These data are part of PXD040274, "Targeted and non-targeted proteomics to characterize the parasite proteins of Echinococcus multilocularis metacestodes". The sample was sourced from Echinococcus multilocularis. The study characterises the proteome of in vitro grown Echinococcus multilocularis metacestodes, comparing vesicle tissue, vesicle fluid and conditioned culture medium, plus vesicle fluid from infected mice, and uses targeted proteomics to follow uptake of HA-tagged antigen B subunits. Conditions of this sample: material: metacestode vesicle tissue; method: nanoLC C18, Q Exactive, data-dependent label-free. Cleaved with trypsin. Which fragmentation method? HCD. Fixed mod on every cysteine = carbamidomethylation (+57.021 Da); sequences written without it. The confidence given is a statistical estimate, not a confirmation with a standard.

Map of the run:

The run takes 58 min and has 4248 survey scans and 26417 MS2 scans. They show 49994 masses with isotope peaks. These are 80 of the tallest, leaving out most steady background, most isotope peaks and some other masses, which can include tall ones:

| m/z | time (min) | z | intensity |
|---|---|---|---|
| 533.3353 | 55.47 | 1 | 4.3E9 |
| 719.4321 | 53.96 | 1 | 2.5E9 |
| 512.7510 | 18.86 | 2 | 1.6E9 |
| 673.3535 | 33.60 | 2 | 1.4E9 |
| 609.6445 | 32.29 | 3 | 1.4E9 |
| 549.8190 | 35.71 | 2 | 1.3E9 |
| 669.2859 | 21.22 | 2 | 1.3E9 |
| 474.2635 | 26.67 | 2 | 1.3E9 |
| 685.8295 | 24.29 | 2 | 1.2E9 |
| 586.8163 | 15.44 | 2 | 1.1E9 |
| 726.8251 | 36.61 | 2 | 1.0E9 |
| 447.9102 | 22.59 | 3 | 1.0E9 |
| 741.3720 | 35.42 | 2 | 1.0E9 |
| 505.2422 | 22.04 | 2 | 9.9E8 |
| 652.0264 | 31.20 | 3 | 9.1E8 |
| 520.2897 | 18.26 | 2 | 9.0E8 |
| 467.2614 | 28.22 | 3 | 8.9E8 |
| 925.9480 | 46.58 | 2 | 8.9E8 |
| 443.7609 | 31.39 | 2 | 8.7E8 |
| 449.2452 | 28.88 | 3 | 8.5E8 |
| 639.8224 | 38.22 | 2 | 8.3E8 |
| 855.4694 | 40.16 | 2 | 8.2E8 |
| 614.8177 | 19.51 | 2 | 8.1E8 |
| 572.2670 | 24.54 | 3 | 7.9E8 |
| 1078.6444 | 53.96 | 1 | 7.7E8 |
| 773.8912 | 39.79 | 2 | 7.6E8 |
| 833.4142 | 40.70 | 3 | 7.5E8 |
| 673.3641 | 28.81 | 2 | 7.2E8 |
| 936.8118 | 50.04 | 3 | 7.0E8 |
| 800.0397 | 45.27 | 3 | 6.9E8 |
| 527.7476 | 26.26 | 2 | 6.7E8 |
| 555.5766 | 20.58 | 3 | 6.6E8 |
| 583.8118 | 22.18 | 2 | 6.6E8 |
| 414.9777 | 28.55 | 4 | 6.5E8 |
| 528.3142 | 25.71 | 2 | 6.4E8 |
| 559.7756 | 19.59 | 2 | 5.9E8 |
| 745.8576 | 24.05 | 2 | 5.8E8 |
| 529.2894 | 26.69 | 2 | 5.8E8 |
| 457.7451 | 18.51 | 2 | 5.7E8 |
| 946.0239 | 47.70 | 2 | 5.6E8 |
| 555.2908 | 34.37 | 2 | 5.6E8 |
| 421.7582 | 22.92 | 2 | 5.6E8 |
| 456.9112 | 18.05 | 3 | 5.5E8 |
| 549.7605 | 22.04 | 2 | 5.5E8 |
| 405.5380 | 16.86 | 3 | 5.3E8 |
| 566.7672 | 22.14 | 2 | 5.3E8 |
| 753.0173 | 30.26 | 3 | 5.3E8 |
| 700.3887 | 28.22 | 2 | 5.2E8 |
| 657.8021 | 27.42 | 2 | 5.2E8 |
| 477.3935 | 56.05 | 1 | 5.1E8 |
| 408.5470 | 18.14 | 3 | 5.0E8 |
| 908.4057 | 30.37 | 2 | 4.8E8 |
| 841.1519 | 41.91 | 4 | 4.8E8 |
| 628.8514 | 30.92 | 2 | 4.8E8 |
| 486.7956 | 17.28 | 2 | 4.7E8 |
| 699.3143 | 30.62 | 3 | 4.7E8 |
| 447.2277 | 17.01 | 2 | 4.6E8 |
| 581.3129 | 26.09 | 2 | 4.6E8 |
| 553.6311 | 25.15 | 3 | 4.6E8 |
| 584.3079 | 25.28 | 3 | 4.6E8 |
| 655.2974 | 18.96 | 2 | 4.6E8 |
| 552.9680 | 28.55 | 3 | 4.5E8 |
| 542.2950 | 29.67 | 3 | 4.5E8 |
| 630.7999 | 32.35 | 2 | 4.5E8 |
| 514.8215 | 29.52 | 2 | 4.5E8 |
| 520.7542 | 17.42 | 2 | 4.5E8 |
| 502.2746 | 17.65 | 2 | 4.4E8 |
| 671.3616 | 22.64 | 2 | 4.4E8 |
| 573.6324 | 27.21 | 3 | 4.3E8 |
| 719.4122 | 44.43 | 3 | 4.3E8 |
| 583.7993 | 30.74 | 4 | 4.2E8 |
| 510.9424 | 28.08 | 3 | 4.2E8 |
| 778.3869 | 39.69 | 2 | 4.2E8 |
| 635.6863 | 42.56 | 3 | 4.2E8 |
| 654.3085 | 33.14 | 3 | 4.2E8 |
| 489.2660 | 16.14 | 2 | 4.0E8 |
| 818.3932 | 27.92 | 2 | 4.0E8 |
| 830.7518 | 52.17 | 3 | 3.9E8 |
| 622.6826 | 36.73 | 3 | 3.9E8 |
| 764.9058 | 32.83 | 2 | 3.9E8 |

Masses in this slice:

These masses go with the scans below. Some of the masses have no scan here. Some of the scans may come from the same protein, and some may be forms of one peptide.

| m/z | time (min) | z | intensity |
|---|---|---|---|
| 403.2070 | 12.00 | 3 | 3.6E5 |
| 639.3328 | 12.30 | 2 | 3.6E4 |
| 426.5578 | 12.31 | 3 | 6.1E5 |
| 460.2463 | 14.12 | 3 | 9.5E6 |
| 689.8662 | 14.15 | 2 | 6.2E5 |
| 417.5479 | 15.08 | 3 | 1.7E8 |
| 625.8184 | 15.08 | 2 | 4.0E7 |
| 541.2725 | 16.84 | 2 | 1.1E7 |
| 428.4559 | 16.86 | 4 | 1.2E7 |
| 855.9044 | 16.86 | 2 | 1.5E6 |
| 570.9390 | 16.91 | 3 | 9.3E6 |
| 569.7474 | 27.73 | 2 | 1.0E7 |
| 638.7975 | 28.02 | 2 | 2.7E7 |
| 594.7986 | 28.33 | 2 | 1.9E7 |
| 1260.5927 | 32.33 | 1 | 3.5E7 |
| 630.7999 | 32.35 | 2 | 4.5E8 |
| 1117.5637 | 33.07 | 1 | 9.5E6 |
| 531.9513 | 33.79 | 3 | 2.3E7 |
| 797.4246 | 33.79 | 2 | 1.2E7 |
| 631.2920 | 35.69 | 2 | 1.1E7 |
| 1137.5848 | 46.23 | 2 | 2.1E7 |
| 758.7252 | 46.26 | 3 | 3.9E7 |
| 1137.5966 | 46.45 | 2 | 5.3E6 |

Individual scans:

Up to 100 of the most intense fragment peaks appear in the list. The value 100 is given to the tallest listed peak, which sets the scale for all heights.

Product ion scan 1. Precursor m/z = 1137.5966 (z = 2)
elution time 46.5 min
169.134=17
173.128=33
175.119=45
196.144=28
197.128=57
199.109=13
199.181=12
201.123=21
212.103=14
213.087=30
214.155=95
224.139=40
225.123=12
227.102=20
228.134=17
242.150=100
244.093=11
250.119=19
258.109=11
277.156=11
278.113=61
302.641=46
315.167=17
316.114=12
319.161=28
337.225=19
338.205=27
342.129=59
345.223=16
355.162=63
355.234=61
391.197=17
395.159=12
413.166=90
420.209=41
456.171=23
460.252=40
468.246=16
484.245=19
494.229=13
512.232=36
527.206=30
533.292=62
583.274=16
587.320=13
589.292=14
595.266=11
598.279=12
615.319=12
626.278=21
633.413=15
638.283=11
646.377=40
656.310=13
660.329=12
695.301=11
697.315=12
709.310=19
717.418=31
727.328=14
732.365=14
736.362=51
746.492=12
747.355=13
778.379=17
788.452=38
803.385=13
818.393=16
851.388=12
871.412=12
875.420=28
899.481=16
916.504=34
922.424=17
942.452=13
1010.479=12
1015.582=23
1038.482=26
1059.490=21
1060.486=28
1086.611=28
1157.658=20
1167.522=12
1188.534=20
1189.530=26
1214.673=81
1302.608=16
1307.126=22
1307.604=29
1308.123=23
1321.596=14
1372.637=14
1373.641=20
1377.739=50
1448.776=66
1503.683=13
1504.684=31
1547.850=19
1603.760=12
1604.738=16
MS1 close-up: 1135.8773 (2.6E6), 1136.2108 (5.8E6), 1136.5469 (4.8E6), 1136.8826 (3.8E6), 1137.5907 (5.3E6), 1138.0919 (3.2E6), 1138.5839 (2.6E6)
What each peak is:
| m/z | ion |
|---|---|
| 319.161 | y3 |
| 420.209 | y4 |
| 533.292 | y5 |
| 646.377 | y6 |
| 717.418 | y7 |
| 788.452 | y8 |
| 916.504 | y9 |
| 1015.582 | y10 |
| 1086.611 | y11 |
| 1157.658 | y12 |
| 1214.673 | y13 |
| 1377.739 | y14 |
| 1448.776 | y15 |
| 1547.850 | y16 |
| 201.123 | b2 |
| 315.167 | b3 |
| 727.328 | b7 |
| 1060.486 | b10 |
| 1188.534 | b12 |
| 899.481 | y9-NH3 |
| 638.283 | b6-H2O |
| 709.310 | b7-H2O |
| 173.128 | a2 |
| 242.150 | internal-AVA |
| 316.114 | internal-DEA |
| 342.129 | internal-PDE |
| 391.197 | internal-VAYG |
| 413.166 | internal-PDEA |
| 456.171 | internal-NPDE |
| 512.232 | internal-PDEAV |
| 583.274 | internal-PDEAVA |
| 1189.530 | b12 13C |
Proposed peptides:
1. SINPDEAVAYGAAVQAAILTGDK | 0.90

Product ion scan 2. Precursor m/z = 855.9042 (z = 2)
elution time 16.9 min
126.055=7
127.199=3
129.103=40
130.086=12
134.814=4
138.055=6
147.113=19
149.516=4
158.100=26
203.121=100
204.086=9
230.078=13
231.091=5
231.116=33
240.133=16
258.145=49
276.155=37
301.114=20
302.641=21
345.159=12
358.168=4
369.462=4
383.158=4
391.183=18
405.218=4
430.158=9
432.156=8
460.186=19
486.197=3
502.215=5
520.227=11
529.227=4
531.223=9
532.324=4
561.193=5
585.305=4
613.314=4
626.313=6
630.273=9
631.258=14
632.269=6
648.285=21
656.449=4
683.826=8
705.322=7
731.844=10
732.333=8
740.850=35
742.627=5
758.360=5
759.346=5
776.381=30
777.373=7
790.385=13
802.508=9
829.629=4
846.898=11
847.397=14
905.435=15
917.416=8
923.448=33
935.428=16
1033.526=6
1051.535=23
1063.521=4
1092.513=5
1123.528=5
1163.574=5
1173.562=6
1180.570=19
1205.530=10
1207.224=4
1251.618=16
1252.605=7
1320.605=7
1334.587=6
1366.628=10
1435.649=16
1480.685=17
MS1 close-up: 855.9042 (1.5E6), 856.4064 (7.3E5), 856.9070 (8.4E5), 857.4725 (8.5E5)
What each peak is:
| m/z | ion |
|---|---|
| 147.113 | y1 |
| 276.155 | y2 |
| 391.183 | y3 |
| 520.227 | y4 |
| 648.285 | y5 |
| 776.381 | y6 |
| 923.448 | y7 |
| 1051.535 | y8 |
| 1180.570 | y9 |
| 1251.618 | y10 |
| 626.313 | y10 2+ |
| 683.826 | y11 2+ |
| 1480.685 | y12 |
| 740.850 | y12 2+ |
| 790.385 | y13 2+ |
| 231.116 | b2 |
| 345.159 | b3 |
| 460.186 | b4 |
| 531.223 | b5 |
| 935.428 | b8 |
| 1063.521 | b9 |
| 1435.649 | b12 |
| 129.103 | y1-H2O |
| 130.086 | y1-NH3 |
| 258.145 | y2-H2O |
| 502.215 | y4-H2O |
| 630.273 | y5-H2O |
| 631.258 | y5-NH3 |
| 758.360 | y6-H2O |
| 759.346 | y6-NH3 |
| 905.435 | y7-H2O |
| 1033.526 | y8-H2O |
| 731.844 | y12-H2O 2+ |
| 732.333 | y12-NH3 2+ |
| 917.416 | b8-H2O |
| 1173.562 | b10-H2O |
| 203.121 | a2 |
| 846.898 | precursor-H2O 2+ |
| 847.397 | precursor-NH3 2+ |
| 230.078 | internal-ND |
| 301.114 | internal-NDA |
| 430.158 | internal-NDAE |
| 532.324 | internal-KFKQ |
Proposed peptides:
1. MVNDAEKFKQEDEK | 0.99

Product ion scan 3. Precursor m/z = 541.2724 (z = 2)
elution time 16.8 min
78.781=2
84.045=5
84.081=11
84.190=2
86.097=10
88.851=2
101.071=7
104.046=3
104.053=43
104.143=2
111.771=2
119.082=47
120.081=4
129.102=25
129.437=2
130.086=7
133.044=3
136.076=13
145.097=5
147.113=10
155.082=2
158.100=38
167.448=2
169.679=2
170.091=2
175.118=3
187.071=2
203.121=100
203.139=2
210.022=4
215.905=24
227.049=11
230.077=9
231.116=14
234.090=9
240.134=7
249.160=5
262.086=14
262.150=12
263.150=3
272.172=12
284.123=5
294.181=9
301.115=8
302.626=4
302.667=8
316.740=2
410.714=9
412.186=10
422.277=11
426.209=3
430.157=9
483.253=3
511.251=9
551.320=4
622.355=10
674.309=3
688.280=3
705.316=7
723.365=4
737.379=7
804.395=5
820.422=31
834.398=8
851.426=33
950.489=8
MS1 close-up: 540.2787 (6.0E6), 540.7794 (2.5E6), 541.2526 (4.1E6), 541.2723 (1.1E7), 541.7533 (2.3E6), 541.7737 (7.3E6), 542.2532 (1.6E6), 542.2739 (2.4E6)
Relative to scan 2, this peptide measures about 629.26 Da lighter. Shared peaks include that scan's b2 and y1. Moved by the same mass: that scan's y7 to 294.181 (y2 here), y8 to 422.277 (y3 here), y9 to 551.320 (y4 here), y10 to 622.355 (y5 here), y12 to 851.426 (y7 here).
What each peak is:
| m/z | ion |
|---|---|
| 147.113 | y1 |
| 294.181 | y2 |
| 422.277 | y3 |
| 551.320 | y4 |
| 622.355 | y5 |
| 737.379 | y6 |
| 851.426 | y7 |
| 950.489 | y8 |
| 231.116 | b2 |
| 129.102 | y1-H2O |
| 130.086 | y1-NH3 |
| 834.398 | y7-NH3 |
| 203.121 | a2 |
| 301.115 | internal-NDA |
| 430.157 | internal-NDAE |
| 84.045 | imm E-H2O |
| 84.081 | imm K-NH3 |
| 104.053 | imm M |
| 120.081 | imm F |
Proposed peptides:
1. MVNDAEKFK | 0.99

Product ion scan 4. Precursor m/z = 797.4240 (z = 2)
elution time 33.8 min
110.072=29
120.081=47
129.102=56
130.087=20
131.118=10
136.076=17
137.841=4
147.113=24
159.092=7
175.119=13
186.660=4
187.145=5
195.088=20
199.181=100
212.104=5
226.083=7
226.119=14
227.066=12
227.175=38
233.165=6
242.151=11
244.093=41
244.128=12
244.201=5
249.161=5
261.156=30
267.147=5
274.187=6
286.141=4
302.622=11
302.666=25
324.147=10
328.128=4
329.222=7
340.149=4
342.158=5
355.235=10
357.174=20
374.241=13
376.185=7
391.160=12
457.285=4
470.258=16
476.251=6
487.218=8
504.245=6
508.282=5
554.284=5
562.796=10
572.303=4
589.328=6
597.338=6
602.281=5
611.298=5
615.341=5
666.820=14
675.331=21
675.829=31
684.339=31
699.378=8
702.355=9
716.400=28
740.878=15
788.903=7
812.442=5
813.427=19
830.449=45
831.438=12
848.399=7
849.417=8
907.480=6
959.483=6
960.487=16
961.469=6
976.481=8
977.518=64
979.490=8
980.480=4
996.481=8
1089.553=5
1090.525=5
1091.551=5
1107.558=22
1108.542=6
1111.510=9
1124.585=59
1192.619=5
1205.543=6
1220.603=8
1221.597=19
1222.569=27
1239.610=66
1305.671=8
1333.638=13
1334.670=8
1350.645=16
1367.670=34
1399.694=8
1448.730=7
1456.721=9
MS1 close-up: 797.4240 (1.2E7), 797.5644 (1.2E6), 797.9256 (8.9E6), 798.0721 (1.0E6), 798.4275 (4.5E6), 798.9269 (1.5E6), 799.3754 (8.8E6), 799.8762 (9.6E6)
What each peak is:
| m/z | ion |
|---|---|
| 147.113 | y1 |
| 261.156 | y2 |
| 374.241 | y3 |
| 716.400 | y6 |
| 830.449 | y7 |
| 977.518 | y8 |
| 1124.585 | y9 |
| 562.796 | y9 2+ |
| 1239.610 | y10 |
| 1367.670 | y11 |
| 684.339 | y11 2+ |
| 740.878 | y12 2+ |
| 227.175 | b2 |
| 355.235 | b3 |
| 470.258 | b4 |
| 1220.603 | b10 |
| 129.102 | y1-H2O |
| 130.087 | y1-NH3 |
| 244.128 | y2-NH3 |
| 699.378 | y6-NH3 |
| 812.442 | y7-H2O |
| 813.427 | y7-NH3 |
| 960.487 | y8-NH3 |
| 1107.558 | y9-NH3 |
| 554.284 | y9-NH3 2+ |
| 1221.597 | y10-H2O |
| 611.298 | y10-H2O 2+ |
| 1350.645 | y11-NH3 |
| 675.331 | y11-H2O 2+ |
| 675.829 | y11-NH3 2+ |
| 199.181 | a2 |
| 1192.619 | a10 |
| 788.903 | precursor-NH3 2+ |
| 242.151 | internal-LQ |
| 244.093 | internal-QD |
| 357.174 | internal-LQD |
| 391.160 | internal-QDF |
| 504.245 | internal-LQDF |
| 120.081 | imm F |
Proposed peptides:
1. LLQDFFNGRELNK | 0.99
Further peaks fit a co-eluting peptide: HGFYLQWTGTEVR (2+), giving y1 175.119, b2 195.088, y2 274.187, b3 342.158, y8 976.481, y11 1399.694, y12 1456.721

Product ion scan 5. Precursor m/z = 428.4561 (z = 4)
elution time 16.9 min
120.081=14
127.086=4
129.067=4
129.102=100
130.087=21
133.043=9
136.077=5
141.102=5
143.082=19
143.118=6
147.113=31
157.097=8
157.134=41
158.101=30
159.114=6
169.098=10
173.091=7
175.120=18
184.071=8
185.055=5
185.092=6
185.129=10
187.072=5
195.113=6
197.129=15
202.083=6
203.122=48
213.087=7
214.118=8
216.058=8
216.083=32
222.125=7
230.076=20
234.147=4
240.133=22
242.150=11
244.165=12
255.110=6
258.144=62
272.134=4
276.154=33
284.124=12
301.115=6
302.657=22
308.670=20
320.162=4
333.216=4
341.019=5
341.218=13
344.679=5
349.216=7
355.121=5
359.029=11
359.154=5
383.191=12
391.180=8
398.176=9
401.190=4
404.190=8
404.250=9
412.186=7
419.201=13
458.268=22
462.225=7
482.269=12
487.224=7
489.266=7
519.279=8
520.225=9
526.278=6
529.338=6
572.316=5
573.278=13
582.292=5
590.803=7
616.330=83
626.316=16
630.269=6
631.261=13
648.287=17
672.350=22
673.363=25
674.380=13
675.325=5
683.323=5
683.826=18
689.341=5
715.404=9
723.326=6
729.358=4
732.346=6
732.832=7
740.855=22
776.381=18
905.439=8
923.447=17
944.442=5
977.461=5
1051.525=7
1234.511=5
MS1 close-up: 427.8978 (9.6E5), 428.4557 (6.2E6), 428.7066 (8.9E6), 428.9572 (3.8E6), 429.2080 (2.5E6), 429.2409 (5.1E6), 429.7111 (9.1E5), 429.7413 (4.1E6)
The same neutral mass as scan 2, at another charge and at about the same time. Recurring here: that scan's y4, y5, y6, y7, y8, y10 2+, y11 2+ and y12 2+.
What each peak is:
| m/z | ion |
|---|---|
| 147.113 | y1 |
| 276.154 | y2 |
| 391.180 | y3 |
| 520.225 | y4 |
| 648.287 | y5 |
| 776.381 | y6 |
| 923.447 | y7 |
| 462.225 | y7 2+ |
| 1051.525 | y8 |
| 526.278 | y8 2+ |
| 590.803 | y9 2+ |
| 626.316 | y10 2+ |
| 683.826 | y11 2+ |
| 740.855 | y12 2+ |
| 129.102 | y1-H2O |
| 130.087 | y1-NH3 |
| 258.144 | y2-H2O |
| 630.269 | y5-H2O |
| 631.261 | y5-NH3 |
| 905.439 | y7-H2O |
| 582.292 | y9-NH3 2+ |
| 675.325 | y11-NH3 2+ |
| 732.346 | y12-NH3 2+ |
| 203.122 | a2 |
| 301.115 | internal-NDA |
| 120.081 | imm F |
Proposed peptides:
1. MVNDAEKFKQEDEK | 0.99
Further peaks fit a co-eluting peptide: AAVPDAVSK (2+), giving b2 143.082, y2 234.147, b3 242.150, y3 333.216, y4 404.250, y5 519.279, y6 616.330, y7 715.404

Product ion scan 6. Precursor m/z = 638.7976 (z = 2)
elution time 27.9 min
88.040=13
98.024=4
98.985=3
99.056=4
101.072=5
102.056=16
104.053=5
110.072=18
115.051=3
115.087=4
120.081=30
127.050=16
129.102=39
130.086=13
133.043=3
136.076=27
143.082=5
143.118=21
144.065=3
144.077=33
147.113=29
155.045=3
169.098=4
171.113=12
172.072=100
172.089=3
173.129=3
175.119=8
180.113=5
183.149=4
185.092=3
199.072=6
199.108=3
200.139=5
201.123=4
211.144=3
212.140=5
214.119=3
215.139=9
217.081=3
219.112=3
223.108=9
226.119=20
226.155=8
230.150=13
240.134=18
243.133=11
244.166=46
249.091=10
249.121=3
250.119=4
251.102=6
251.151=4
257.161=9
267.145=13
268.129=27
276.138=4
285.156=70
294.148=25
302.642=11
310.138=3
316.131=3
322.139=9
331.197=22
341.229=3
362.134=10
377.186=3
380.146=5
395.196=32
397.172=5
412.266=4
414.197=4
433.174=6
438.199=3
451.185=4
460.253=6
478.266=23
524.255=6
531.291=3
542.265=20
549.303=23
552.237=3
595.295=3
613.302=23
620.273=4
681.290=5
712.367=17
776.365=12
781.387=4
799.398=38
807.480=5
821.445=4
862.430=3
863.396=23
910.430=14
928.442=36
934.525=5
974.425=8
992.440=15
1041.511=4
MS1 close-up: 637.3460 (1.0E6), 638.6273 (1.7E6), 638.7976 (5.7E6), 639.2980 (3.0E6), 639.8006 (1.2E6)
What each peak is:
| m/z | ion |
|---|---|
| 147.113 | y1 |
| 294.148 | y2 |
| 395.196 | y3 |
| 542.265 | y4 |
| 613.302 | y5 |
| 776.365 | y6 |
| 863.396 | y7 |
| 992.440 | y8 |
| 172.072 | b2 |
| 285.156 | b3 |
| 414.197 | b4 |
| 129.102 | y1-H2O |
| 130.086 | y1-NH3 |
| 230.150 | y2-CH4SO |
| 276.138 | y2-H2O |
| 331.197 | y3-CH4SO |
| 377.186 | y3-H2O |
| 478.266 | y4-CH4SO |
| 524.255 | y4-H2O |
| 549.303 | y5-CH4SO |
| 595.295 | y5-H2O |
| 712.367 | y6-CH4SO |
| 799.398 | y7-CH4SO |
| 928.442 | y8-CH4SO |
| 974.425 | y8-H2O |
| 155.045 | b2-NH3 |
| 267.145 | b3-H2O |
| 268.129 | b3-NH3 |
| 397.172 | b4-NH3 |
| 144.077 | a2 |
| 257.161 | a3 |
| 143.118 | internal-GL-CO |
| 171.113 | internal-GL |
| 199.072 | internal-ES-H2O |
| 215.139 | internal-LE-CO |
| 217.081 | internal-ES |
| 219.112 | internal-AF |
| 223.108 | internal-SY-CO |
| 243.133 | internal-LE |
| 249.091 | internal-TM(+15.99) |
| 249.121 | internal-FT |
| 251.102 | internal-SY |
| 322.139 | internal-SYA |
| 362.134 | internal-ESY-H2O |
| 380.146 | internal-ESY |
| 451.185 | internal-ESYA |
| 102.056 | imm E |
| 104.053 | imm M |
| 120.081 | imm F |
| 136.076 | imm Y |
Proposed peptides:
1. NGLESYAFTM(+15.99)K | 0.99

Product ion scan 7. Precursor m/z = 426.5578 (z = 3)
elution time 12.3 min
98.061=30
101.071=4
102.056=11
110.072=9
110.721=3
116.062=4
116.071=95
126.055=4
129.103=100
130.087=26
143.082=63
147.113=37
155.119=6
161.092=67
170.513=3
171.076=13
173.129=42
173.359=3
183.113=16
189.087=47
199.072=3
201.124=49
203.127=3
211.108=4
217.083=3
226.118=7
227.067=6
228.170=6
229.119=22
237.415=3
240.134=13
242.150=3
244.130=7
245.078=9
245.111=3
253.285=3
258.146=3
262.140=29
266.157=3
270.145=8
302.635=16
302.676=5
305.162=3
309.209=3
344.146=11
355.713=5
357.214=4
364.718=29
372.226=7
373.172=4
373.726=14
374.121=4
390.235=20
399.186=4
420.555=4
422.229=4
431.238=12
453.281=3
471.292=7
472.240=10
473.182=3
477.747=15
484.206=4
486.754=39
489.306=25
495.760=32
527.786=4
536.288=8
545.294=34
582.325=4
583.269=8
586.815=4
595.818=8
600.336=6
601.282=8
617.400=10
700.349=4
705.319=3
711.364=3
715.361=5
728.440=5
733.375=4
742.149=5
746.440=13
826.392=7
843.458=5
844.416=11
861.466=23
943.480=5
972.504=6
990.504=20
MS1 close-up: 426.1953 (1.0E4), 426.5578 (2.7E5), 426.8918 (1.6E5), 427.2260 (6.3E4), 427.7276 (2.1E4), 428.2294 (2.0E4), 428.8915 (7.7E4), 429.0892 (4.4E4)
What each peak is:
| m/z | ion |
|---|---|
| 147.113 | y1 |
| 262.140 | y2 |
| 390.235 | y3 |
| 489.306 | y4 |
| 617.400 | y5 |
| 746.440 | y6 |
| 373.726 | y6 2+ |
| 861.466 | y7 |
| 431.238 | y7 2+ |
| 990.504 | y8 |
| 495.760 | y8 2+ |
| 545.294 | y9 2+ |
| 595.818 | y10 2+ |
| 189.087 | b2 |
| 129.103 | y1-H2O |
| 130.087 | y1-NH3 |
| 244.130 | y2-H2O |
| 245.111 | y2-NH3 |
| 372.226 | y3-H2O |
| 471.292 | y4-H2O |
| 364.718 | y6-H2O 2+ |
| 843.458 | y7-H2O |
| 422.229 | y7-H2O 2+ |
| 972.504 | y8-H2O |
| 486.754 | y8-H2O 2+ |
| 536.288 | y9-H2O 2+ |
| 586.815 | y10-H2O 2+ |
| 171.076 | b2-H2O |
| 270.145 | b3-H2O |
| 399.186 | b4-H2O |
| 161.092 | a2 |
| 420.555 | precursor-H2O 3+ |
| 173.129 | internal-TV-CO |
| 183.113 | internal-TV-H2O |
| 201.124 | internal-TV |
| 211.108 | internal-VE-H2O |
| 217.083 | internal-ED-CO |
| 227.067 | internal-ED-H2O |
| 228.170 | internal-KV |
| 229.119 | internal-VE |
| 240.134 | internal-EK-H2O |
| 245.078 | internal-ED |
| 258.146 | internal-EK |
| 344.146 | internal-VED |
| 357.214 | internal-EKV |
| 373.172 | internal-DEK |
| 374.121 | internal-EDE |
| 472.240 | internal-DEKV |
| 102.056 | imm E |
Proposed peptides:
1. STVEDEKVKDK | 0.99

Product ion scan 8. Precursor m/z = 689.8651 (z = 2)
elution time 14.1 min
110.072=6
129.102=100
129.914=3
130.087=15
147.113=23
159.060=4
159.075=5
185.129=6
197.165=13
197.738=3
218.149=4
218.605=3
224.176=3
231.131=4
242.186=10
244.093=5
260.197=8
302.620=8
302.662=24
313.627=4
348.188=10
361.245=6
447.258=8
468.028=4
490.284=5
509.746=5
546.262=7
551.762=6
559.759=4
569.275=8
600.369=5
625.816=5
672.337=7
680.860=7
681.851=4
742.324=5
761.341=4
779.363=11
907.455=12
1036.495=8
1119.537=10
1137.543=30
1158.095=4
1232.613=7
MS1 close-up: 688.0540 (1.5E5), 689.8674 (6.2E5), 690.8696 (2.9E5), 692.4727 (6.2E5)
What each peak is:
| m/z | ion |
|---|---|
| 147.113 | y1 |
| 260.197 | y2 |
| 361.245 | y3 |
| 490.284 | y4 |
| 779.363 | y6 |
| 907.455 | y7 |
| 1036.495 | y8 |
| 1137.543 | y9 |
| 569.275 | y9 2+ |
| 625.816 | y10 2+ |
| 242.186 | b2 |
| 600.369 | b5 |
| 509.746 | b8 2+ |
| 1119.537 | b9 |
| 1232.613 | b10 |
| 129.102 | y1-H2O |
| 130.087 | y1-NH3 |
| 761.341 | y6-H2O |
| 224.176 | b2-H2O |
| 551.762 | b9-NH3 2+ |
| 680.860 | precursor-H2O 2+ |
Proposed peptides:
1. KITEKCEETIK | 0.99

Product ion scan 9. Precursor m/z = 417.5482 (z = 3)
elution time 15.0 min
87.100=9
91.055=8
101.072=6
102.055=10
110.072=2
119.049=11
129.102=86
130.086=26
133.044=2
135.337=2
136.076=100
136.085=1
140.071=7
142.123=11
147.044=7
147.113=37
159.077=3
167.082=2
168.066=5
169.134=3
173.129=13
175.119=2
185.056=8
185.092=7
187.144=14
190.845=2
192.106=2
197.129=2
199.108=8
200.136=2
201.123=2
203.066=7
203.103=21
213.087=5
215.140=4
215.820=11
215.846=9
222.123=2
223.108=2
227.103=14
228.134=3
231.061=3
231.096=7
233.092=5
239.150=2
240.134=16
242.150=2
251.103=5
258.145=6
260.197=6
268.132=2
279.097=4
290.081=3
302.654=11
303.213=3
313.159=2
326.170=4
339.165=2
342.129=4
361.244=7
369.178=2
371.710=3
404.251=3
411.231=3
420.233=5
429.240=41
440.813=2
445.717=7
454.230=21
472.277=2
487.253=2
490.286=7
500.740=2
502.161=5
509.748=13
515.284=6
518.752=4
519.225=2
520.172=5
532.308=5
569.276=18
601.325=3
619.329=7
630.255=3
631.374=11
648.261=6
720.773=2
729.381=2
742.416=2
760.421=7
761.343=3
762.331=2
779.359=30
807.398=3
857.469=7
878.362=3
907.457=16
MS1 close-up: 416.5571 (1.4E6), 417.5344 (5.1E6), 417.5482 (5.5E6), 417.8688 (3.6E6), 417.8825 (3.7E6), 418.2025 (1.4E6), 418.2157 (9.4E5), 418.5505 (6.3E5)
Against scan 8, the neutral mass is about 128.09 Da lighter. Recurring here: scan 8's y1, y2, y3, y4, y6, y7 and y9 2+. Shifted by that mass: that scan's b5 to 472.277 (b4 here).
What each peak is:
| m/z | ion |
|---|---|
| 147.113 | y1 |
| 260.197 | y2 |
| 361.244 | y3 |
| 490.286 | y4 |
| 619.329 | y5 |
| 779.359 | y6 |
| 907.457 | y7 |
| 454.230 | y7 2+ |
| 518.752 | y8 2+ |
| 569.276 | y9 2+ |
| 215.140 | b2 |
| 472.277 | b4 |
| 761.343 | b6 |
| 129.102 | y1-H2O |
| 130.086 | y1-NH3 |
| 601.325 | y5-H2O |
| 762.331 | y6-NH3 |
| 445.717 | y7-NH3 2+ |
| 509.748 | y8-H2O 2+ |
| 197.129 | b2-H2O |
| 326.170 | b3-H2O |
| 187.144 | a2 |
| 519.225 | internal-TEKC |
| 520.172 | internal-CEET |
| 102.055 | imm E |
| 133.044 | imm C(cam) |
Proposed peptides:
1. ITEKCEETIK | 0.99
Further peaks fit a co-eluting peptide: YDDPEVQKEK (3+), giving b2 279.097, y3 404.251, y4 532.308, y5 631.374, y6 760.421, y7 857.469

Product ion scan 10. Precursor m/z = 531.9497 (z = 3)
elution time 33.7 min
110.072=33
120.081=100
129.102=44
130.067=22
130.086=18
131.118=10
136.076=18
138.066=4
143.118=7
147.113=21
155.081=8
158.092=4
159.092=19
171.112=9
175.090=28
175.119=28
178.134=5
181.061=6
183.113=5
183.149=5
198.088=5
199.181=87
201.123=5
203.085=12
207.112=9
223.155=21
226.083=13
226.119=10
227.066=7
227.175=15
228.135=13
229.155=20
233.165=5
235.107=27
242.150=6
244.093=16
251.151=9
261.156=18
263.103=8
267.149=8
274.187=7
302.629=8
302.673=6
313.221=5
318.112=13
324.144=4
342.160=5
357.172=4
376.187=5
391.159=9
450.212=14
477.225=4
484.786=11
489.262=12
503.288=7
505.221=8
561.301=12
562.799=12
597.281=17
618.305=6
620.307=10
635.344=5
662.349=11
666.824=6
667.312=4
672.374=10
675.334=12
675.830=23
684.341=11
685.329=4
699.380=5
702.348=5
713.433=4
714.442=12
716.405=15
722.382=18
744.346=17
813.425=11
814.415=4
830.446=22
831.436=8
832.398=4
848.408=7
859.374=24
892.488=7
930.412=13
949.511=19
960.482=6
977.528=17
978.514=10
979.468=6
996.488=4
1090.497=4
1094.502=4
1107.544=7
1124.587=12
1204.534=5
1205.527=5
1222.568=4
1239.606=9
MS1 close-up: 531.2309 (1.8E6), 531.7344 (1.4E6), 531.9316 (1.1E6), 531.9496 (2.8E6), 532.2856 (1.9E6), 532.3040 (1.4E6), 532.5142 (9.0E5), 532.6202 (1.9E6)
Same neutral mass as scan 4, at another charge and at about the same time. Recurring here: scan 4's y2, y6, y7, y8, y9, y9 2+, y10 and y11 2+.
What each peak is:
| m/z | ion |
|---|---|
| 147.113 | y1 |
| 261.156 | y2 |
| 503.288 | y4 |
| 716.405 | y6 |
| 830.446 | y7 |
| 977.528 | y8 |
| 489.262 | y8 2+ |
| 1124.587 | y9 |
| 562.799 | y9 2+ |
| 1239.606 | y10 |
| 620.307 | y10 2+ |
| 684.341 | y11 2+ |
| 227.175 | b2 |
| 129.102 | y1-H2O |
| 130.086 | y1-NH3 |
| 699.380 | y6-NH3 |
| 813.425 | y7-NH3 |
| 960.482 | y8-NH3 |
| 1107.544 | y9-NH3 |
| 675.334 | y11-H2O 2+ |
| 675.830 | y11-NH3 2+ |
| 199.181 | a2 |
| 391.159 | internal-QDF |
| 120.081 | imm F |
Proposed peptides:
1. LLQDFFNGRELNK | 0.99

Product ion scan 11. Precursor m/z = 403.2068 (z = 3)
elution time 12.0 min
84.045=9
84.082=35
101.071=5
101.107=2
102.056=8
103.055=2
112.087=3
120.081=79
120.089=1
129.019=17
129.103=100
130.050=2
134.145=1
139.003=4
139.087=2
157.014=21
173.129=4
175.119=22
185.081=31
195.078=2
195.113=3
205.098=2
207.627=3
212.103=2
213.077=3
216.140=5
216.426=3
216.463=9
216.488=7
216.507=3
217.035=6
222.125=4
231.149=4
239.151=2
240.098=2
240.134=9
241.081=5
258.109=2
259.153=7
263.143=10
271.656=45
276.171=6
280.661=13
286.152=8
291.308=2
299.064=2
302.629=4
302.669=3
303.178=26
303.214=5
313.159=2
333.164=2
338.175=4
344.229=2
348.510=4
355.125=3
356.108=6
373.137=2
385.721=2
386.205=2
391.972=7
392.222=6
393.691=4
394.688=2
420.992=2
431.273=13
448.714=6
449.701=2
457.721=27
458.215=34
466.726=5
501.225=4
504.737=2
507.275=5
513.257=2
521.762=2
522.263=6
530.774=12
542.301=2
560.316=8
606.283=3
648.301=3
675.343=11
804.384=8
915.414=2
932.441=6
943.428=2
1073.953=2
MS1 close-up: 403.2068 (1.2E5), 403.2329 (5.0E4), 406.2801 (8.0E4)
What each peak is:
| m/z | ion |
|---|---|
| 175.119 | y1 |
| 303.178 | y2 |
| 431.273 | y3 |
| 216.140 | y3 2+ |
| 560.316 | y4 |
| 280.661 | y4 2+ |
| 675.343 | y5 |
| 338.175 | y5 2+ |
| 804.384 | y6 |
| 932.441 | y7 |
| 466.726 | y7 2+ |
| 530.774 | y8 2+ |
| 276.171 | b2 |
| 648.301 | b5 |
| 286.152 | y2-NH3 |
| 207.627 | y3-NH3 2+ |
| 542.301 | y4-H2O |
| 271.656 | y4-H2O 2+ |
| 393.691 | y6-H2O 2+ |
| 915.414 | y7-NH3 |
| 457.721 | y7-H2O 2+ |
| 458.215 | y7-NH3 2+ |
| 522.263 | y8-NH3 2+ |
| 240.098 | internal-QE-H2O |
| 258.109 | internal-QE |
| 355.125 | internal-QED-H2O |
| 373.137 | internal-QED |
| 386.205 | internal-KQE |
| 84.045 | imm E-H2O |
| 84.082 | imm K-NH3 |
| 101.071 | imm Q |
| 101.107 | imm K |
| 102.056 | imm E |
| 112.087 | imm R-NH3 |
| 120.081 | imm F |
Proposed peptides:
1. FKQEDEKQR | 0.99

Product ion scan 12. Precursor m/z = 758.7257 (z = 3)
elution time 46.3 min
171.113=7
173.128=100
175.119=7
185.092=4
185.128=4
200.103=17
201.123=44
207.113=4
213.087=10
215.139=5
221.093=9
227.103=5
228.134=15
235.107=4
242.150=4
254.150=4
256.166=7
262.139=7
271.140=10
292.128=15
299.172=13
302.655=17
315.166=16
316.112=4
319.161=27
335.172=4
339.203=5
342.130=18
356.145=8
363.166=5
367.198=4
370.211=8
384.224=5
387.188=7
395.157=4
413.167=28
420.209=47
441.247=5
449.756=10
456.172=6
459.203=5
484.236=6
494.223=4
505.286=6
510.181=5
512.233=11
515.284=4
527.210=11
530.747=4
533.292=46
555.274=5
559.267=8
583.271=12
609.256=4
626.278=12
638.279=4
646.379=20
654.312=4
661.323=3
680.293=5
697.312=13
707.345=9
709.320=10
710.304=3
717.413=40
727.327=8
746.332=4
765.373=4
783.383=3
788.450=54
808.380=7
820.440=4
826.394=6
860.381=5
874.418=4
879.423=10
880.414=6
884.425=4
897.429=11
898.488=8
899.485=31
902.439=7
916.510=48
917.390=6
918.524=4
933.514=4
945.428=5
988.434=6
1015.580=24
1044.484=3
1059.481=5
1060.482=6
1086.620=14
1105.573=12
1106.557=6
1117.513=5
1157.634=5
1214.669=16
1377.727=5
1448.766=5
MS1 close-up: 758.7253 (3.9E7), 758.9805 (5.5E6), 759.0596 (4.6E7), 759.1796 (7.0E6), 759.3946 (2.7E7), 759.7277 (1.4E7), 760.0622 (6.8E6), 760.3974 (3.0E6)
The same neutral mass as scan 1, in a different charge state and at about the same time. The peaks in common include that scan's y7, y8, y9, y10, y11, y13, y14 and y15.
What each peak is:
| m/z | ion |
|---|---|
| 262.139 | y2 |
| 319.161 | y3 |
| 420.209 | y4 |
| 533.292 | y5 |
| 646.379 | y6 |
| 717.413 | y7 |
| 788.450 | y8 |
| 916.510 | y9 |
| 1015.580 | y10 |
| 1086.620 | y11 |
| 1214.669 | y13 |
| 1377.727 | y14 |
| 1448.766 | y15 |
| 201.123 | b2 |
| 315.166 | b3 |
| 727.327 | b7 |
| 826.394 | b8 |
| 897.429 | b9 |
| 1060.482 | b10 |
| 1117.513 | b11 |
| 515.284 | y5-H2O |
| 898.488 | y9-H2O |
| 899.485 | y9-NH3 |
| 449.756 | y9-H2O 2+ |
| 638.279 | b6-H2O |
| 709.320 | b7-H2O |
| 710.304 | b7-NH3 |
| 808.380 | b8-H2O |
| 879.423 | b9-H2O |
| 880.414 | b9-NH3 |
| 173.128 | a2 |
| 171.113 | internal-AV |
| 185.092 | internal-PD-CO |
| 185.128 | internal-AI |
| 200.103 | internal-QA |
| 207.113 | internal-AY-CO |
| 213.087 | internal-PD |
| 215.139 | internal-LT |
| 221.093 | internal-YG |
| 228.134 | internal-IN |
| 235.107 | internal-AY |
| 242.150 | internal-AVA |
| 256.166 | internal-AAI |
| 271.140 | internal-QAA |
| 292.128 | internal-AYG |
| 299.172 | internal-AVQ |
| 316.112 | internal-DEA |
| 342.130 | internal-PDE |
| 363.166 | internal-AYGA |
| 370.211 | internal-AAVQ |
| 384.224 | internal-QAAI |
| 387.188 | internal-LTGD |
| 413.167 | internal-PDEA |
| 456.172 | internal-NPDE |
| 512.233 | internal-PDEAV |
| 583.271 | internal-PDEAVA |
Proposed peptides:
1. SINPDEAVAYGAAVQAAILTGDK | 0.99

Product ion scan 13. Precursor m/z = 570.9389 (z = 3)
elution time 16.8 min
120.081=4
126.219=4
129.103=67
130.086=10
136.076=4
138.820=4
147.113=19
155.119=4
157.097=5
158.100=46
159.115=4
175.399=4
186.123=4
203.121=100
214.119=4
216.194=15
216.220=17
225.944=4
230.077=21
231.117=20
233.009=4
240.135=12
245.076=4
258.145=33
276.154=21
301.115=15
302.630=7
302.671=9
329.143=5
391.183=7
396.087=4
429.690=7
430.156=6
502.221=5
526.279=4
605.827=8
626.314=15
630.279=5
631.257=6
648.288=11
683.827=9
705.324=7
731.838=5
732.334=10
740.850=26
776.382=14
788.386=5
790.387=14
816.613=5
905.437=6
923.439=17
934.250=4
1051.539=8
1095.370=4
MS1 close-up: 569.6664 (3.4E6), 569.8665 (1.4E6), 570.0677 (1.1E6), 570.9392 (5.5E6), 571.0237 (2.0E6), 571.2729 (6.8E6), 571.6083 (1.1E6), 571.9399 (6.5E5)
Same neutral mass as scan 5, at another charge and at about the same time. The peaks in common include scan 5's y5, y6, y7, y8, y8 2+, y10 2+, y11 2+ and y12 2+.
What each peak is:
| m/z | ion |
|---|---|
| 147.113 | y1 |
| 276.154 | y2 |
| 391.183 | y3 |
| 648.288 | y5 |
| 776.382 | y6 |
| 923.439 | y7 |
| 1051.539 | y8 |
| 526.279 | y8 2+ |
| 626.314 | y10 2+ |
| 683.827 | y11 2+ |
| 740.850 | y12 2+ |
| 790.387 | y13 2+ |
| 231.117 | b2 |
| 129.103 | y1-H2O |
| 130.086 | y1-NH3 |
| 258.145 | y2-H2O |
| 502.221 | y4-H2O |
| 630.279 | y5-H2O |
| 631.257 | y5-NH3 |
| 905.437 | y7-H2O |
| 731.838 | y12-H2O 2+ |
| 732.334 | y12-NH3 2+ |
| 203.121 | a2 |
| 186.123 | internal-VN-CO |
| 214.119 | internal-VN |
| 230.077 | internal-ND |
| 245.076 | internal-ED |
| 301.115 | internal-NDA |
| 430.156 | internal-NDAE |
| 120.081 | imm F |
Proposed peptides:
1. MVNDAEKFKQEDEK | 0.99

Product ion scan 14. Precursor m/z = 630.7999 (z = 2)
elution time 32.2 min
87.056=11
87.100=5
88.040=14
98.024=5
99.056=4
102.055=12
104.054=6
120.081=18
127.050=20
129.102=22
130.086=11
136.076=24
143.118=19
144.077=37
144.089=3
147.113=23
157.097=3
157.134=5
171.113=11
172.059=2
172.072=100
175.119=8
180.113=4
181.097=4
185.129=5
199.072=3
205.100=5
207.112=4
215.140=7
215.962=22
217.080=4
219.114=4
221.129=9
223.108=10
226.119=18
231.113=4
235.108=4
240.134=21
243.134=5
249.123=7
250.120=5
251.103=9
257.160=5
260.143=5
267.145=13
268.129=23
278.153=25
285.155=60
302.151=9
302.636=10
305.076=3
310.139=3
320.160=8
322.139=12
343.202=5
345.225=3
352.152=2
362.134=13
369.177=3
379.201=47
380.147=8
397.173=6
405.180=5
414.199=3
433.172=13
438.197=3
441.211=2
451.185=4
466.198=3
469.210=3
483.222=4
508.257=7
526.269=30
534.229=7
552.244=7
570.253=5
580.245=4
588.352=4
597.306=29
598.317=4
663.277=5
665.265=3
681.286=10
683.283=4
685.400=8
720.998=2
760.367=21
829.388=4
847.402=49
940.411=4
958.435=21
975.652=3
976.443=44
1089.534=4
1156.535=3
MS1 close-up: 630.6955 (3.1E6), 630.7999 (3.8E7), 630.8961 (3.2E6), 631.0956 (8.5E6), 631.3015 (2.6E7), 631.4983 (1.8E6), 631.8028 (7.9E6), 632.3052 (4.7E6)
Compared with scan 6, the neutral mass is about 16.00 Da lighter. The peaks in common include scan 6's b2, b3, b4 and y1. Moved by the same mass: scan 6's y2 to 278.153, y3 to 379.201, y4 to 526.269, y5 to 597.306, y6 to 760.367.
What each peak is:
| m/z | ion |
|---|---|
| 147.113 | y1 |
| 278.153 | y2 |
| 379.201 | y3 |
| 526.269 | y4 |
| 597.306 | y5 |
| 760.367 | y6 |
| 847.402 | y7 |
| 976.443 | y8 |
| 1089.534 | y9 |
| 172.072 | b2 |
| 285.155 | b3 |
| 414.199 | b4 |
| 129.102 | y1-H2O |
| 130.086 | y1-NH3 |
| 260.143 | y2-H2O |
| 508.257 | y4-H2O |
| 829.388 | y7-H2O |
| 958.435 | y8-H2O |
| 267.145 | b3-H2O |
| 268.129 | b3-NH3 |
| 397.173 | b4-NH3 |
| 483.222 | b5-H2O |
| 87.056 | a1 |
| 144.077 | a2 |
| 257.160 | a3 |
| 143.118 | internal-GL-CO |
| 171.113 | internal-GL |
| 199.072 | internal-ES-H2O |
| 207.112 | internal-YA-CO |
| 215.140 | internal-LE-CO |
| 217.080 | internal-ES |
| 219.114 | internal-AF |
| 221.129 | internal-FT-CO |
| 223.108 | internal-SY-CO |
| 231.113 | internal-FT-H2O |
| 235.108 | internal-YA |
| 243.134 | internal-LE |
| 249.123 | internal-FT |
| 251.103 | internal-SY |
| 302.151 | internal-AFT-H2O |
| 320.160 | internal-AFT |
| 322.139 | internal-SYA |
| 362.134 | internal-ESY-H2O |
| 380.147 | internal-ESY |
| 451.185 | internal-ESYA |
| 469.210 | internal-SYAF |
| 102.055 | imm E |
| 104.054 | imm M |
| 120.081 | imm F |
| 136.076 | imm Y |
Proposed peptides:
1. NGLESYAFTMK | 0.99

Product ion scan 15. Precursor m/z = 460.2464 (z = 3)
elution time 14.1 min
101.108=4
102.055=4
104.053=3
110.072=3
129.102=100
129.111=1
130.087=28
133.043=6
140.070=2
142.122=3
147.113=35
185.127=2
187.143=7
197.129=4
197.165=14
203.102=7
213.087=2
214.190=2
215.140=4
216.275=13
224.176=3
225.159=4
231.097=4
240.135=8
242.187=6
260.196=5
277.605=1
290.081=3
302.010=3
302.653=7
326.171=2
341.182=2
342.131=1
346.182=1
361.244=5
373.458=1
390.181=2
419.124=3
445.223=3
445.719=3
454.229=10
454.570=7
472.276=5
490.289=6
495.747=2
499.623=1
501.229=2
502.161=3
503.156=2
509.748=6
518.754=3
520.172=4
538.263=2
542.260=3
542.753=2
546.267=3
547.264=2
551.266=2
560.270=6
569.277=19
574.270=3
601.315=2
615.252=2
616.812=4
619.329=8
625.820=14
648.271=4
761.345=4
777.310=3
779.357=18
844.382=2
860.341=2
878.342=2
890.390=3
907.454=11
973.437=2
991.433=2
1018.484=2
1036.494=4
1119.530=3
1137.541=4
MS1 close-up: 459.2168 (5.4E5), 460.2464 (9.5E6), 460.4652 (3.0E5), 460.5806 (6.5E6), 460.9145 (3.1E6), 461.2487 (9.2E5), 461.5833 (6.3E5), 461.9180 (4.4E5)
The same neutral mass as scan 8, in a different charge state and at about the same time. The peaks in common include scan 8's y3, y4, y6, y7, y8, y9, y9 2+ and y10 2+.
What each peak is:
| m/z | ion |
|---|---|
| 147.113 | y1 |
| 260.196 | y2 |
| 361.244 | y3 |
| 490.289 | y4 |
| 619.329 | y5 |
| 779.357 | y6 |
| 390.181 | y6 2+ |
| 907.454 | y7 |
| 454.229 | y7 2+ |
| 1036.494 | y8 |
| 518.754 | y8 2+ |
| 1137.541 | y9 |
| 569.277 | y9 2+ |
| 625.820 | y10 2+ |
| 242.187 | b2 |
| 472.276 | b4 |
| 445.223 | b7 2+ |
| 1018.484 | b8 |
| 509.748 | b8 2+ |
| 1119.530 | b9 |
| 560.270 | b9 2+ |
| 616.812 | b10 2+ |
| 129.102 | y1-H2O |
| 130.087 | y1-NH3 |
| 601.315 | y5-H2O |
| 761.345 | y6-H2O |
| 445.719 | y7-NH3 2+ |
| 224.176 | b2-H2O |
| 225.159 | b2-NH3 |
| 501.229 | b8-NH3 2+ |
| 551.266 | b9-H2O 2+ |
| 101.108 | a1 |
| 214.190 | a2 |
| 454.570 | precursor-NH3 3+ |
| 187.143 | internal-IT-CO |
| 197.129 | internal-IT-H2O |
| 203.102 | internal-TE-CO |
| 213.087 | internal-TE-H2O |
| 215.140 | internal-IT |
| 231.097 | internal-TE |
| 290.081 | internal-CE |
| 419.124 | internal-CEE |
| 520.172 | internal-CEET |
| 102.055 | imm E |
| 133.043 | imm C(cam) |
Proposed peptides:
1. KITEKCEETIK | 0.99

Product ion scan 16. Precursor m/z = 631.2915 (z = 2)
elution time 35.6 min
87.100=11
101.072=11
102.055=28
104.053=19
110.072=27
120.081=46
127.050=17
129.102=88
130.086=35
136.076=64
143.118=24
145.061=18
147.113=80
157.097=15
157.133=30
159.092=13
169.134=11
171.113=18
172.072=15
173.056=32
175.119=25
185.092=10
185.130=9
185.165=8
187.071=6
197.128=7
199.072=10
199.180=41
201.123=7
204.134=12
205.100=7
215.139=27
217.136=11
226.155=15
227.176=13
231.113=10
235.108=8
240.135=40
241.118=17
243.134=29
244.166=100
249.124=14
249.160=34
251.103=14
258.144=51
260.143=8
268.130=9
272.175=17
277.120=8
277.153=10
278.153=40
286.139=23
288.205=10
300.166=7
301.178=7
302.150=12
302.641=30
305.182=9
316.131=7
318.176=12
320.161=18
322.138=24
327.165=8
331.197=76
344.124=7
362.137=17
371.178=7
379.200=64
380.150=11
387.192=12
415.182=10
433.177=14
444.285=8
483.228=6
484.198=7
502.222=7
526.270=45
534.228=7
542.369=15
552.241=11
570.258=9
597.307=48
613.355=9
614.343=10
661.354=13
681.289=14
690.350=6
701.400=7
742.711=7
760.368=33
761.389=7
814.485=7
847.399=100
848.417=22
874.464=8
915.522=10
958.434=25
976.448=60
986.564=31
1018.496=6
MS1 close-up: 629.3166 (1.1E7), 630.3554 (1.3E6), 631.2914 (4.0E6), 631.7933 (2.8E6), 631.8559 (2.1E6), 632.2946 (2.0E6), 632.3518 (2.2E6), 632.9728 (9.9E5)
Relative to scan 14, this peptide measures about 0.98 Da heavier. Shared peaks include that scan's y1, y2, y3, y4, y5, y6, y7 and y8. Shifted by that mass: scan 14's b2 to 173.056, b3 to 286.139, b4 to 415.182.
What each peak is:
| m/z | ion |
|---|---|
| 147.113 | y1 |
| 278.153 | y2 |
| 379.200 | y3 |
| 526.270 | y4 |
| 597.307 | y5 |
| 760.368 | y6 |
| 847.399 | y7 |
| 976.448 | y8 |
| 173.056 | b2 |
| 286.139 | b3 |
| 415.182 | b4 |
| 129.102 | y1-H2O |
| 130.086 | y1-NH3 |
| 260.143 | y2-H2O |
| 958.434 | y8-H2O |
| 268.130 | b3-H2O |
| 145.061 | a2 |
| 258.144 | a3 |
| 302.150 | internal-AFT-H2O |
| 320.161 | internal-AFT |
| 322.138 | internal-SYA |
| 102.055 | imm E |
| 104.053 | imm M |
| 120.081 | imm F |
| 136.076 | imm Y |
Proposed peptides:
1. N(+0.98)GLESYAFTMK | 0.98

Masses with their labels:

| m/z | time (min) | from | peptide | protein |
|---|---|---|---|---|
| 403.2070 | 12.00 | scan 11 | FKQEDEKQR | Heat shock 70 kDa protein 4 (A0A068YEZ5) |
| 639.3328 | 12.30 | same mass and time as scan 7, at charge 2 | STVEDEKVKDK | Heat shock 70 kDa protein 4 (A0A068YEZ5) |
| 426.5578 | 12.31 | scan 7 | STVEDEKVKDK | Heat shock 70 kDa protein 4 (A0A068YEZ5) |
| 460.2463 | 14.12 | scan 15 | KITEKCEETIK | Heat shock 70 kDa protein 4 (A0A068YEZ5) |
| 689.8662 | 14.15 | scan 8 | KITEKCEETIK | Heat shock 70 kDa protein 4 (A0A068YEZ5) |
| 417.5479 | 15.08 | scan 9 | ITEKCEETIK | Heat shock 70 kDa protein 4 (A0A068YEZ5) |
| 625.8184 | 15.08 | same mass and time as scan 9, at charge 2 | ITEKCEETIK | Heat shock 70 kDa protein 4 (A0A068YEZ5) |
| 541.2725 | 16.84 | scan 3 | MVNDAEKFK | Heat shock 70 kDa protein 4 (A0A068YEZ5) |
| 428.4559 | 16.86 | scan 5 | MVNDAEKFKQEDEK | Heat shock 70 kDa protein 4 (A0A068YEZ5) |
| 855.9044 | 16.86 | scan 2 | MVNDAEKFKQEDEK | Heat shock 70 kDa protein 4 (A0A068YEZ5) |
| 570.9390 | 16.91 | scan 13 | MVNDAEKFKQEDEK | Heat shock 70 kDa protein 4 (A0A068YEZ5) |
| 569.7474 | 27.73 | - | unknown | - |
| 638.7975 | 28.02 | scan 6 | NGLESYAFTM(+15.99)K | Heat shock 70 kDa protein 4 (A0A068YEZ5) |
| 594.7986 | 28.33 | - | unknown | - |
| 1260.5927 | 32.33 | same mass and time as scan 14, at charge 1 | NGLESYAFTMK | Heat shock 70 kDa protein 4 (A0A068YEZ5) |
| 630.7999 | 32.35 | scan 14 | NGLESYAFTMK | Heat shock 70 kDa protein 4 (A0A068YEZ5) |
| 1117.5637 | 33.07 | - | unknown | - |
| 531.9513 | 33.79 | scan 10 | LLQDFFNGRELNK | Heat shock 70 kDa protein 4 (A0A068YEZ5) |
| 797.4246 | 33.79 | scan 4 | LLQDFFNGRELNK | Heat shock 70 kDa protein 4 (A0A068YEZ5) |
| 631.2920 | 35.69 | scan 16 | N(+0.98)GLESYAFTMK | Heat shock 70 kDa protein 4 (A0A068YEZ5) |
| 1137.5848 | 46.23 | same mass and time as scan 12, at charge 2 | SINPDEAVAYGAAVQAAILTGDK | Heat shock 70 kDa protein 4 (A0A068YEZ5) |
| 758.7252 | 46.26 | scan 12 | SINPDEAVAYGAAVQAAILTGDK | Heat shock 70 kDa protein 4 (A0A068YEZ5) |
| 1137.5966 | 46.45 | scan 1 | SINPDEAVAYGAAVQAAILTGDK | Heat shock 70 kDa protein 4 (A0A068YEZ5) |

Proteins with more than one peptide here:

- Scans 1, 2, 3, 4, 5, 6, 7, 8, 9, 10, 11, 12, 13, 14, 15 and 16: 9 peptides of Heat shock 70 kDa protein 4 (EmuJ_001085400, A0A068YEZ5). These scans cover residues 350-385, 519-534, 541-562 and 570-580 of its 651 residues.